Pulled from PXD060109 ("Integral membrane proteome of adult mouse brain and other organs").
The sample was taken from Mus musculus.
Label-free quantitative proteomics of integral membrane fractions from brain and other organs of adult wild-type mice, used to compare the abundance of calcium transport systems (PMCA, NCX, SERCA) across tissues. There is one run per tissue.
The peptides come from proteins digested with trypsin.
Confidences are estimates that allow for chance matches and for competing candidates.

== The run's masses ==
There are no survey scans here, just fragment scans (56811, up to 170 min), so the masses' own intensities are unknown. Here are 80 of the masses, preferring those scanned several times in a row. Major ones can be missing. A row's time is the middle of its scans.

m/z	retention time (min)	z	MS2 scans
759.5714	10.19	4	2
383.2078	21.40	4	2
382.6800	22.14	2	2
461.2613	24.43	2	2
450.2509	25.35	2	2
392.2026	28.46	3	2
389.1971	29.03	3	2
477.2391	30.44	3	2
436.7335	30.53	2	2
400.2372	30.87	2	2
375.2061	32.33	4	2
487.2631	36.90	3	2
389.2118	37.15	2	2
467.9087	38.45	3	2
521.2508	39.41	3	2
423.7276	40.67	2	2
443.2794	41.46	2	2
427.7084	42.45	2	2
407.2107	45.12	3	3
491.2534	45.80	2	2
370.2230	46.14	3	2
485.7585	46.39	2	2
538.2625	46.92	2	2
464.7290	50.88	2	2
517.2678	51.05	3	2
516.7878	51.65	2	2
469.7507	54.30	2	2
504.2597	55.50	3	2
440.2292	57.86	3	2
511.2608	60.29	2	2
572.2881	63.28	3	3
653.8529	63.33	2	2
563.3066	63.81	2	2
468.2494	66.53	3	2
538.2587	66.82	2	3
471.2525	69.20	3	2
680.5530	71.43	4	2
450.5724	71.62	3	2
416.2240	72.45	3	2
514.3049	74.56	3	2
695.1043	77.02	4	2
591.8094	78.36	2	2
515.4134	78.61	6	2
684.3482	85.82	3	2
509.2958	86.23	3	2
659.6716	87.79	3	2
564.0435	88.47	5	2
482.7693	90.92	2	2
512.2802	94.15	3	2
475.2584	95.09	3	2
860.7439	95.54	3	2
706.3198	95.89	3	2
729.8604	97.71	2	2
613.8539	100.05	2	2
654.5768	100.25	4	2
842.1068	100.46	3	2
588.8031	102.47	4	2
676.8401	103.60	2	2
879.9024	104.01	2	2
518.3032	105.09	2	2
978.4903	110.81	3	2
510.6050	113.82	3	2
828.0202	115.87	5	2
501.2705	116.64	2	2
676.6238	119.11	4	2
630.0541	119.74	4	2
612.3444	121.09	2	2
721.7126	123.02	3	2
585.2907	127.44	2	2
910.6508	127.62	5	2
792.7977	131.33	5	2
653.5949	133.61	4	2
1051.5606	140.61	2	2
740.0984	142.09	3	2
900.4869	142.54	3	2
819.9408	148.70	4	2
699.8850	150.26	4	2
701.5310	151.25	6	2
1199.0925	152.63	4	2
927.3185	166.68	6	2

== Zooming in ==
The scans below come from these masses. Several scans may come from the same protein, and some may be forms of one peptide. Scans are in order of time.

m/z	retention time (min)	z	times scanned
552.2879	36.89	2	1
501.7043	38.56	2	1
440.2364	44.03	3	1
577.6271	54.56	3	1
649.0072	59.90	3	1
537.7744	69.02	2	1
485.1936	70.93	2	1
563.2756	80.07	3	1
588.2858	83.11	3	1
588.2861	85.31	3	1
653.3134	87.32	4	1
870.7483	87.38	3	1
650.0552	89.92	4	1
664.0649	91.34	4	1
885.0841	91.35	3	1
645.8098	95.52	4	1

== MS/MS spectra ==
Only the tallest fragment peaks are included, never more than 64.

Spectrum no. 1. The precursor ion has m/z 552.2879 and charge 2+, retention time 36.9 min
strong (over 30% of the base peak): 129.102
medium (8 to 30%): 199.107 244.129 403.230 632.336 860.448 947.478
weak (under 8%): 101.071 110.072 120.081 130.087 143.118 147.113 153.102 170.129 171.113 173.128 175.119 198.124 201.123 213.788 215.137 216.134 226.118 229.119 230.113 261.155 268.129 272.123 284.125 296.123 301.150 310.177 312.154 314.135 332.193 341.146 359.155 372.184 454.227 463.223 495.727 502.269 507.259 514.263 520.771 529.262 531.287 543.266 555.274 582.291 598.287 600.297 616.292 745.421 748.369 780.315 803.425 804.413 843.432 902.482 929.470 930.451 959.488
Putative IDs:
1. (cam)-VSDLTQAANK (confidence 0.80)
Explained peaks:
immonium Q 101.071
a1 129.102
y1-17 130.087
y1 147.113
int(DL-28) 201.123
int(LT) 215.137
a2 216.134
b2-18 226.118
int(DL) 229.119
int(TQ) 230.113
b2 244.129
y2 261.155
int(TQA) 301.150
y3 332.193
b3-18 341.146
b3 359.155
y4 403.230
b4-18 454.227
y5-17 514.263
y5 531.287
b5-18 555.274
y6 632.336
y7 745.421
y8 860.448
y9-18 929.470
y9-17 930.451
y9 947.478

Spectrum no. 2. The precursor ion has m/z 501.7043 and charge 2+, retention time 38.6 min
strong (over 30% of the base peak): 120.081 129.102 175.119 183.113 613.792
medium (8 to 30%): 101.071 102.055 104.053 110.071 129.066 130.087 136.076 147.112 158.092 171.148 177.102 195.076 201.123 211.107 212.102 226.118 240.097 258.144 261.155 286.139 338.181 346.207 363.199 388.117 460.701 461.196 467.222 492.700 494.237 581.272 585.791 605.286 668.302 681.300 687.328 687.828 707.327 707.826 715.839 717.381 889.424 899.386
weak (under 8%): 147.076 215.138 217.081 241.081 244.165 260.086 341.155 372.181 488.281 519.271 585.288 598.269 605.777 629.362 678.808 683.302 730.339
Putative IDs:
1. QEM(ox)MEYR (confidence 0.98)
Explained peaks:
a1 101.071
immonium E 102.055
immonium M 104.053
immonium Y 136.076
y1-17 158.092
y1 175.119
b2-18 240.097
b2-17 241.081
y2 338.181
b3-17 388.117
y3 467.222
precursor-18(2+) 492.700
y4 598.269
y5-64 681.300

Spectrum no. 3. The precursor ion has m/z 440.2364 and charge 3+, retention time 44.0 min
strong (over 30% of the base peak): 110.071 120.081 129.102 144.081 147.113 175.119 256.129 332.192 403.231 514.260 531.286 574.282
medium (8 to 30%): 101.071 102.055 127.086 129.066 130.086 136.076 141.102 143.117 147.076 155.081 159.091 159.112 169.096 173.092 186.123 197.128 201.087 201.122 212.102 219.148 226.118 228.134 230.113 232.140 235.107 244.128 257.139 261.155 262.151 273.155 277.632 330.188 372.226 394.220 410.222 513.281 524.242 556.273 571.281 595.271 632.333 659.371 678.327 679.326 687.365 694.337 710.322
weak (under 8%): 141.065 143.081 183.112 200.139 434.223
Putative IDs:
1. (cam)-SKVSDLTQAANK (confidence 0.55)
2. SK(cam)VSDLTQAANK (confidence 0.20)
Explained peaks, assuming the first:
immonium Q 101.071
y1-18 129.102
y1-17 130.086
y1 147.113
y2-17 244.128
b2-17 256.129
y2 261.155
b2 273.155
y3 332.192
b3 372.226
y4 403.231
y5-17 514.260
y5 531.286
b5-18 556.273
b5 574.282
y6 632.333
a6 659.371
b6 687.365

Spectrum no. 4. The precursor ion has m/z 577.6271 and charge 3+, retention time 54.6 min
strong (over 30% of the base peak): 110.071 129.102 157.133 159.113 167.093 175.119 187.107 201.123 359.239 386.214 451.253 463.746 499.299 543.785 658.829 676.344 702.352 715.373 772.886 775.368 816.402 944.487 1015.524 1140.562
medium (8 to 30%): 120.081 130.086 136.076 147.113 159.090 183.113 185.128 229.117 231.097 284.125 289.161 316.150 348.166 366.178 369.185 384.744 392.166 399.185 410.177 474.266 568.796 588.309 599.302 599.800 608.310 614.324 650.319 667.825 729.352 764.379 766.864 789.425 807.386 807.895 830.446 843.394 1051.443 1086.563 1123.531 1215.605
Putative IDs:
1. VSDLTQ(deam)AANKNNDALR (confidence 0.99)
Explained peaks:
int(AL-28) 157.133
a2 159.113
y1 175.119
int(AL) 185.128
b2 187.107
int(DL-28) 201.123
int(DL) 229.117
int(TQ(deam)) 231.097
b3-18 284.125
int(SDL) 316.150
y3 359.239
y8-18(2+) 463.746
y4 474.266
y10(2+) 543.785
y5 588.309
y11-18(2+) 599.302
y11-18(2+)+i 599.800
y11(2+) 608.310
y12-17(2+) 650.319
y12(2+) 658.829
y6 702.352
y13(2+) 715.373
y14-17(2+) 764.379
y14(2+) 772.886
y15-17(2+) 807.895
y15(2+) 816.402
y7 830.446
y8 944.487
y9 1015.524
y10 1086.563
y11 1215.605

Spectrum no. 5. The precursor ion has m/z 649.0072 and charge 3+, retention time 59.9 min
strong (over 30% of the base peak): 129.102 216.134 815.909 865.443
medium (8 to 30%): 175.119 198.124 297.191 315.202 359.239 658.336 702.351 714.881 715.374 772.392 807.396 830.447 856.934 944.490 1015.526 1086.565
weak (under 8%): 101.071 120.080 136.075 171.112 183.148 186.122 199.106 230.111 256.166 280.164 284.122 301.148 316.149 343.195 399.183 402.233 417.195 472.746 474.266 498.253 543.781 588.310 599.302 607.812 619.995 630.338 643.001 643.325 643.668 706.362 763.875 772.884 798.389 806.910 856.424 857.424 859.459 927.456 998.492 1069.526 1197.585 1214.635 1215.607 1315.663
Against scan 4, this peptide measures about 214.14 Da heavier. Recurring here: scan 4's y4, y5, y6, y7, y8, y9, y10 and y10(2+).
Putative IDs:
1. SKVSDLTQAANKNNDALR (confidence 0.99)
Explained peaks:
immonium Q 101.071
y1 175.119
b2-18 198.124
b2-17 199.106
b2 216.134
int(TQ) 230.111
b3-18 297.191
int(TQA) 301.148
b3 315.202
int(SDL) 316.149
int(LTQ) 343.195
y3 359.239
b4 402.233
int(SDLT) 417.195
y8(2+) 472.746
y4 474.266
y10(2+) 543.781
y5 588.310
y11-17(2+) 599.302
y11(2+) 607.812
y17(3+) 619.995
b6 630.338
precursor-18(3+) 643.001
precursor-17(3+) 643.325
y12(2+) 658.336
y6 702.351
y13-17(2+) 706.362
y13(2+) 714.881
y14-17(2+) 763.875
y14(2+) 772.392
y15-18(2+) 806.910
y15-17(2+) 807.396
y15(2+) 815.909
y7 830.447
y16-17(2+) 856.934
b8 859.459
y16(2+) 865.443
y8-17 927.456
y8 944.490
y9-17 998.492
y9 1015.526
y10-17 1069.526
y10 1086.565
y11-17 1197.585
y11 1214.635
y12 1315.663

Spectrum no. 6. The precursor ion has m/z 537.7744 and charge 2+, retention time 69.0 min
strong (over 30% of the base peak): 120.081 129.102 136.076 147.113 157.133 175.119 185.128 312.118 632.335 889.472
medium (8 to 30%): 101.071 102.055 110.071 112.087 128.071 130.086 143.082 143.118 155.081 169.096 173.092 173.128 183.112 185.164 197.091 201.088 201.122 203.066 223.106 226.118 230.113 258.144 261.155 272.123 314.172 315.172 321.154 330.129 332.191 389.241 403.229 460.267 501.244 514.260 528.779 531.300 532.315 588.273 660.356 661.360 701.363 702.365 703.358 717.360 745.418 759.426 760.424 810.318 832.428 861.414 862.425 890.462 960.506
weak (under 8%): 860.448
Putative IDs:
1. (fo)-VSDLTQAANK (confidence 0.90)
Explained peaks:
immonium Q 101.071
b1 128.071
y1-18 129.102
y1-17 130.086
y1 147.113
b2-18 197.091
y2 261.155
b3-18 312.118
b3 330.129
y3 332.191
y4 403.229
y5-17 514.260
y6 632.335
y7 745.418
y8 860.448

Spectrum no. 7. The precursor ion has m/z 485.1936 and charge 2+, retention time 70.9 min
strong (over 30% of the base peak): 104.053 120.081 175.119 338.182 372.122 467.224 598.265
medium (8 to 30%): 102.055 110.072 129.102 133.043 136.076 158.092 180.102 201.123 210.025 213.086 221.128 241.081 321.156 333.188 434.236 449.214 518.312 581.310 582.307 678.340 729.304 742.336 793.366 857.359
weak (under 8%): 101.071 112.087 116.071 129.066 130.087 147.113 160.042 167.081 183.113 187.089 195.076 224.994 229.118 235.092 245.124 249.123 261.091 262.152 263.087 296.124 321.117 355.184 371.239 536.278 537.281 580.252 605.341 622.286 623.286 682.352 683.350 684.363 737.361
Against scan 2, this peptide measures about 33.02 Da lighter. The peaks in common include that scan's y1, y2, y3 and y4.
Putative IDs:
1. (pyro)-QEMMEYR (confidence 0.99)
Explained peaks:
immonium Q 101.071
immonium E 102.055
immonium M 104.053
immonium R-17 112.087
immonium Y 136.076
y1-17 158.092
y1 175.119
a2 213.086
int(MM-28) 235.092
b2 241.081
int(EM) 261.091
int(MM) 263.087
y2-17 321.156
y2 338.182
b3 372.122
y3-18 449.214
y3 467.224
y4-18 580.252
y4 598.265
y5 729.304

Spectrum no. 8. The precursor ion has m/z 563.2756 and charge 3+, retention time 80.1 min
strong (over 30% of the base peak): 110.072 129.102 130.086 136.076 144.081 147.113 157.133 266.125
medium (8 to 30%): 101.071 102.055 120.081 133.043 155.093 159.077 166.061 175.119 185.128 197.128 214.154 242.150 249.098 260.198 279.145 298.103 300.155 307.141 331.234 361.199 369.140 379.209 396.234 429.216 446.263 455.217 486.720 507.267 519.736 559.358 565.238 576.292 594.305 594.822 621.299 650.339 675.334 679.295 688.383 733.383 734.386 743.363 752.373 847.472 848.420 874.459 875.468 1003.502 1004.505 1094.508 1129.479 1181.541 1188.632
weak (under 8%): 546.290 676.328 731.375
Putative IDs:
1. HQIQSYT(-h2o)C(cam)EIDALK (confidence 0.80)
2. HQIQS(-h2o)YTC(cam)EIDALK (confidence 0.05)
Explained peaks, assuming the first:
immonium Q 101.071
immonium E 102.055
immonium H 110.072
y1-18 129.102
y1-17 130.086
immonium C(cam) 133.043
immonium Y 136.076
y1 147.113
int(AL-28) 157.133
int(AL) 185.128
int(QI-28) 214.154
int(QI) 242.150
b2-17 249.098
y2 260.198
b2 266.125
int(IDA) 300.155
y3 331.234
b3-18 361.199
b3 379.209
y4 446.263
b4 507.267
b9(2+) 565.238
b5-18 576.292
b5 594.305
b11(2+) 679.295
y6 688.383
y7 848.420
y9 1094.508
b9 1129.479
y10 1181.541

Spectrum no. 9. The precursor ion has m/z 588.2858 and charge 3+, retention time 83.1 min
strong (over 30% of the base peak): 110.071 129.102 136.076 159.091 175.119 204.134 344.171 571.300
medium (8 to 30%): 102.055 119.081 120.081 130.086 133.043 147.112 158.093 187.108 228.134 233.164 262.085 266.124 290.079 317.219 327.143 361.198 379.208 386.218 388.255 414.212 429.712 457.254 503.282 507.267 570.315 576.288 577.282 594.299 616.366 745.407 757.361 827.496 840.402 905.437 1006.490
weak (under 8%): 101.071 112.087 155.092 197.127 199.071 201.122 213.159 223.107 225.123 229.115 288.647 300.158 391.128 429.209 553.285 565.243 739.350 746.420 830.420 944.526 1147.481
Putative IDs: no peptide assigned

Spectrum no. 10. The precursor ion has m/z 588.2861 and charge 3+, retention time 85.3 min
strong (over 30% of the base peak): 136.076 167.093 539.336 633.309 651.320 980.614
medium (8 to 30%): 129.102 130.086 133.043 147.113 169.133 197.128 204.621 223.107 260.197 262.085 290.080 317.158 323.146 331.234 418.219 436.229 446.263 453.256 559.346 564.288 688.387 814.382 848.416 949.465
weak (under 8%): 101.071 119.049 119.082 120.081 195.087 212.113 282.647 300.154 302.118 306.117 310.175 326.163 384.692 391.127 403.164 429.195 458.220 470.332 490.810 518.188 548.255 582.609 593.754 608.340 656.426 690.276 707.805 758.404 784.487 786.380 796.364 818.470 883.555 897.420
Putative IDs:
1. H(cam)QIQSYTC(cam)EIDALK (confidence 0.55)
2. (cam)-HQIQSYTC(cam)EIDALK (confidence 0.35)
Explained peaks, assuming the first:
immonium Q 101.071
y1-18 129.102
y1-17 130.086
immonium C(cam) 133.043
immonium Y 136.076
y1 147.113
a1 167.093
y2 260.197
int(TC(cam)) 262.085
b4(2+) 282.647
int(C(cam)E) 290.080
int(IDA) 300.154
b2-17 306.117
b5-18(2+) 317.158
b2 323.146
b5(2+) 326.163
y3 331.234
int(TC(cam)E) 391.127
int(C(cam)EI) 403.164
b3-18 418.219
int(EIDA) 429.195
b3 436.229
y4 446.263
b7(2+) 458.220
int(C(cam)EID) 518.188
y9-17(2+) 548.255
y5 559.346
b4 564.288
precursor-17(3+) 582.609
b9-18(2+) 593.754
b5-18 633.309
b5 651.320
y6 688.387
b11-18(2+) 707.805
b6 814.382
y7 848.416
b7-18 897.420
y8 949.465

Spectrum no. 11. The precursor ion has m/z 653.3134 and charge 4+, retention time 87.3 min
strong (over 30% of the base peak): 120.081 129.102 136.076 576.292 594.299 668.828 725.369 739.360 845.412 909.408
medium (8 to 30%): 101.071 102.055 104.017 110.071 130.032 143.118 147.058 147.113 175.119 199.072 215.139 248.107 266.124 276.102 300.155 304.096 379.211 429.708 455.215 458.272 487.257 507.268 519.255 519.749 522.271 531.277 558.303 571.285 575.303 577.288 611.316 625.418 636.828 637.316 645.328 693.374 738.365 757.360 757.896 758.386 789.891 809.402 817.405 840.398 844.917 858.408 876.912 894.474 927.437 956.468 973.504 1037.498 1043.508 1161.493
Putative IDs:
1. HQIQSYTC(cam)E(me)IDALKGTNDSLM(ox)R (confidence 0.90)
Explained peaks:
immonium Q 101.071
immonium H 110.071
immonium Y 136.076
y1 175.119
b2 266.124
int(C(cam)E(me)-28) 276.102
int(IDA) 300.155
int(C(cam)E(me)) 304.096
b3 379.211
b7(2+) 429.708
y4-64 458.272
y9-64(2+) 487.257
b4 507.268
y9(2+) 519.255
y4 522.271
b5-18 576.292
b5 594.299
y11(2+) 611.316
y12-64(2+) 636.828
precursor-64(4+) 637.316
y12(2+) 668.828
y13-64(2+) 693.374
y13(2+) 725.369
b6-18 739.360
b6 757.360
b7-18 840.398
y15-64(2+) 844.917
y8-64 845.412
b7 858.408
y15(2+) 876.912
y8 909.408
y16(2+) 927.437
y9-64 973.504
y9 1037.498
b9 1161.493

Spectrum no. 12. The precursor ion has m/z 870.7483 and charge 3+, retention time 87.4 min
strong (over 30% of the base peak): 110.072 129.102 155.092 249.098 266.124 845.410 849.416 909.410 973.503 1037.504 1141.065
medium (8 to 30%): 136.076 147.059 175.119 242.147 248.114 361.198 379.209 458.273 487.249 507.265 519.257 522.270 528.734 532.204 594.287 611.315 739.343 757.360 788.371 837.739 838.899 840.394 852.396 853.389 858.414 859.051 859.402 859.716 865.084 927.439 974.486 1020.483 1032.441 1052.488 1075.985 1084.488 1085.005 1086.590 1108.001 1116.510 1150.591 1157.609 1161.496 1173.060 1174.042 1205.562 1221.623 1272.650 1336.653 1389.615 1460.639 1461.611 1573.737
Same neutral mass as scan 11, in a different charge state and at about the same time. A modification may sit on another residue here, which would move the fragments between the two sites. Recurring here: scan 11's b9, y1, y4, y8, y9, y9(2+), y11(2+) and y16(2+).
Putative IDs:
1. HQIQSYTC(pam)EIDALKGTNDSLM(ox)R (confidence 0.75)
Explained peaks:
immonium H 110.072
immonium Y 136.076
y1 175.119
b2-18 248.114
b2-17 249.098
b2 266.124
b3-18 361.198
b3 379.209
y4-64 458.273
b4 507.265
y9(2+) 519.257
y4 522.270
int(C(pam)EID) 532.204
y11(2+) 611.315
b6-18 739.343
b6 757.360
b7-18 840.394
y8-64 845.410
precursor-64(3+) 849.416
y7 852.396
b7 858.414
precursor-17(3+) 865.084
y8 909.410
y16(2+) 927.439
y9-64 973.503
y9-17 1020.483
y9 1037.504
y18(2+) 1052.488
y10-64 1086.590
y19-17(2+) 1108.001
y19(2+) 1116.510
y20-64(2+) 1141.065
y10 1150.591
b9 1161.496
y20(2+) 1173.060
y11 1221.623
y12-64 1272.650
y12 1336.653
b11 1389.615
b12 1460.639
b13 1573.737

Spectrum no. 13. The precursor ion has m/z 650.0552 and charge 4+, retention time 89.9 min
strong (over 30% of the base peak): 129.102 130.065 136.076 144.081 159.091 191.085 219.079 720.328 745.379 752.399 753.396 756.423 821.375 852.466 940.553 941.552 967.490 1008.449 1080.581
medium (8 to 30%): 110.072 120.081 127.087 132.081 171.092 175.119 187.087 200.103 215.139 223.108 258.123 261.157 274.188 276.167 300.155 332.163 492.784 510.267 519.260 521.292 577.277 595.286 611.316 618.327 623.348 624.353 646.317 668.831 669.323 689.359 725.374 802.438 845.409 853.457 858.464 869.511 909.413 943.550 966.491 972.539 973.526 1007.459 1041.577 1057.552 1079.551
Putative IDs:
1. HQ(deam)IQSYTC(cam)EIDALKGTNDSLM(ox)R (confidence 0.45)
2. HQIQ(deam)SYTC(cam)EIDALKGTNDSLM(ox)R (confidence 0.35)
Explained peaks, assuming the first:
immonium H 110.072
immonium Y 136.076
y1 175.119
y9(2+) 519.260
b5-18 577.277
b5 595.286
y11(2+) 611.316
y12(2+) 668.831
y13(2+) 725.374
y8-64 845.409
y8 909.413

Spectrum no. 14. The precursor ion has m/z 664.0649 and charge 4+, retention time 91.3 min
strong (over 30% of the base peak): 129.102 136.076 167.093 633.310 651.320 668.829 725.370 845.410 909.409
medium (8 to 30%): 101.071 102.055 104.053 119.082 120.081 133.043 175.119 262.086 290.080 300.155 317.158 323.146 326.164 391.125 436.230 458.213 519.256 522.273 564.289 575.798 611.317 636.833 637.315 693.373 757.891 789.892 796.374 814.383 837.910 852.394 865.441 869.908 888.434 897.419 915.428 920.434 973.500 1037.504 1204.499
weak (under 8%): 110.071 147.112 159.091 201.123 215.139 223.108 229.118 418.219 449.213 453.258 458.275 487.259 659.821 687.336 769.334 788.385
Against scan 11, this peptide measures about 43.01 Da heavier. The peaks in common include scan 11's y1, y4, y8, y9, y9(2+), y11(2+), y12(2+) and y13(2+). Shifted by that mass: that scan's b9 to 1204.499.
Putative IDs:
1. H(cam)QIQSYTC(cam)EIDALKGTNDSLM(ox)R (confidence 0.50)
2. (cam)-HQIQSYTC(cam)EIDALKGTNDSLM(ox)R (confidence 0.20)
Explained peaks, assuming the first:
immonium Q 101.071
immonium E 102.055
immonium M 104.053
immonium H 110.071
immonium C(cam) 133.043
immonium Y 136.076
a1 167.093
y1 175.119
int(SL) 201.123
int(ID) 229.118
int(TC(cam)) 262.086
int(C(cam)E) 290.080
int(IDA) 300.155
b5-18(2+) 317.158
b2 323.146
b5(2+) 326.164
int(TC(cam)E) 391.125
b3-18 418.219
b3 436.230
b7-18(2+) 449.213
y4-64 458.275
y9-64(2+) 487.259
y9(2+) 519.256
y4 522.273
b4 564.289
y10(2+) 575.798
y11(2+) 611.317
b5-18 633.310
y12-64(2+) 636.833
b5 651.320
y12(2+) 668.829
y13-64(2+) 693.373
y13(2+) 725.370
y14-64(2+) 757.891
y7-64 788.385
y14(2+) 789.892
b6-18 796.374
b6 814.383
y15-64(2+) 837.910
y8-64 845.410
y7 852.394
y15(2+) 869.908
y16-64(2+) 888.434
b7-18 897.419
y8 909.409
b7 915.428
y16(2+) 920.434
y9-64 973.500
y9 1037.504
b9 1204.499

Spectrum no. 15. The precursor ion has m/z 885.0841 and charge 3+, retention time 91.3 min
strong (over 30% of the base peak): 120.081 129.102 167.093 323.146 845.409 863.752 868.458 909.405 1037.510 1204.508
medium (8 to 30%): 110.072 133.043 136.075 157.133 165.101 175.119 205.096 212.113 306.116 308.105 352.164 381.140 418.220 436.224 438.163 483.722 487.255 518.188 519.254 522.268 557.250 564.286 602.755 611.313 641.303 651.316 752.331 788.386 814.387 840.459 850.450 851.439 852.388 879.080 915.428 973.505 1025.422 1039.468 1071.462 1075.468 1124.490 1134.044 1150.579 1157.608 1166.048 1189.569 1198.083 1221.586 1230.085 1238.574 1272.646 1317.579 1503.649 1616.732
Relative to scan 11, this peptide measures about 43.01 Da heavier. The peaks in common include scan 11's y1, y4, y8, y9, y9(2+) and y11(2+). Moved by the same mass: scan 11's b9 to 1204.508.
Putative IDs:
1. H(cam)QIQSYTC(cam)EIDALKGTNDSLM(ox)R (confidence 0.85)
Explained peaks:
immonium H 110.072
immonium C(cam) 133.043
immonium Y 136.075
a1 167.093
y1 175.119
b2-17 306.116
b2 323.146
b3-18 418.220
b3 436.224
y9-64(2+) 487.255
int(C(cam)EID) 518.188
y9(2+) 519.254
y4 522.268
b4 564.286
b9(2+) 602.755
y11(2+) 611.313
b5 651.316
b12(2+) 752.331
y7-64 788.386
b6 814.387
y8-64 845.409
y7 852.388
precursor-64(3+) 863.752
precursor-18(3+) 879.080
y8 909.405
b7 915.428
y9-64 973.505
y9 1037.510
b8 1075.468
y20-64(2+) 1134.044
y10 1150.579
y20(2+) 1166.048
y21-64(2+) 1198.083
b9 1204.508
y21-17(2+) 1221.586
y21(2+) 1230.085
y12-64 1272.646
b10 1317.579
b12 1503.649
b13 1616.732

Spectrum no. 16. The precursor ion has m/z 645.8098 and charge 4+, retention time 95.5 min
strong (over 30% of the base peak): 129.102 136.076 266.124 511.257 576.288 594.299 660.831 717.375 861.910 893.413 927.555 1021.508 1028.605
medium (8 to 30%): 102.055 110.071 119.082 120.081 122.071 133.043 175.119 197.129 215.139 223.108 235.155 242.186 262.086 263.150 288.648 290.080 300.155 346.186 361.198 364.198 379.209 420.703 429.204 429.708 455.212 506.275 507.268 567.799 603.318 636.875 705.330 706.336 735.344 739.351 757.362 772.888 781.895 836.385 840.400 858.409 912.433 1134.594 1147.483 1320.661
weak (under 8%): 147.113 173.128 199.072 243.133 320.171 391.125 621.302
Compared with scan 11, this peptide measures about 30.01 Da lighter. The peaks in common include that scan's b2, b3, b4, b5, b6, b7, b7(2+) and y1. Moved by the same mass, divided by the ion's charge: scan 11's y15(2+) to 861.910, y16(2+) to 912.433.
Putative IDs:
1. HQIQSYTC(cam)EIDALKGTNDSLMR (confidence 0.99)
Explained peaks:
immonium E 102.055
immonium H 110.071
immonium C(cam) 133.043
immonium Y 136.076
y1 175.119
int(EI-28) 215.139
int(LK) 242.186
int(EI) 243.133
int(TC(cam)) 262.086
b2 266.124
b5-18(2+) 288.648
int(C(cam)E) 290.080
int(IDA) 300.155
b3-18 361.198
b3 379.209
int(TC(cam)E) 391.125
b7-18(2+) 420.703
b7(2+) 429.708
y4 506.275
b4 507.268
y9(2+) 511.257
y10(2+) 567.799
b5-18 576.288
b5 594.299
y11(2+) 603.318
y5 621.302
y12(2+) 660.831
y13(2+) 717.375
y6 735.344
b6-18 739.351
b6 757.362
y14-18(2+) 772.888
y14(2+) 781.895
y7 836.385
b7-18 840.400
b7 858.409
y15(2+) 861.910
y8 893.413
y16(2+) 912.433
y9 1021.508
y10 1134.594
b9 1147.483
y12 1320.661

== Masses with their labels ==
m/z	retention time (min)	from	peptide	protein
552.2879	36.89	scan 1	(cam)-VSDLTQAANK (uncertain)	Des, if the peptide is right
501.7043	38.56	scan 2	QEM(ox)MEYR	Des
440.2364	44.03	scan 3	(cam)-SKVSDLTQAANK (uncertain)	Des, if the peptide is right
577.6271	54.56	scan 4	VSDLTQ(deam)AANKNNDALR	Des
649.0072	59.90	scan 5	SKVSDLTQAANKNNDALR	Des
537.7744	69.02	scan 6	(fo)-VSDLTQAANK	Des
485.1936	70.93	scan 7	(pyro)-QEMMEYR	Des
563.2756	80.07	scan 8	HQIQSYT(-h2o)C(cam)EIDALK (site uncertain)	Des
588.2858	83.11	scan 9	unknown	-
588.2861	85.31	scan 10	H(cam)QIQSYTC(cam)EIDALK (site uncertain)	Des
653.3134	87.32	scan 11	HQIQSYTC(cam)E(me)IDALKGTNDSLM(ox)R	Des
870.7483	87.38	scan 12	HQIQSYTC(pam)EIDALKGTNDSLM(ox)R (uncertain)	Des, if the peptide is right
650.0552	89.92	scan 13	HQ(deam)IQSYTC(cam)EIDALKGTNDSLM(ox)R (only a guess)	Des, if the peptide is right
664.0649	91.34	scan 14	H(cam)QIQSYTC(cam)EIDALKGTNDSLM(ox)R (uncertain)	Des, if the peptide is right
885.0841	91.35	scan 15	H(cam)QIQSYTC(cam)EIDALKGTNDSLM(ox)R	Des
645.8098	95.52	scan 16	HQIQSYTC(cam)EIDALKGTNDSLMR	Des

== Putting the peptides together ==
- Scans 2, 4, 5, 6, 7, 8, 10, 11, 15 and 16: 6 peptides of Desmin (Des, P31001). These scans cover residues 297-314 and 318-346 of its 469 residues. Scans 1, 3, 12, 13 and 14 may belong here too.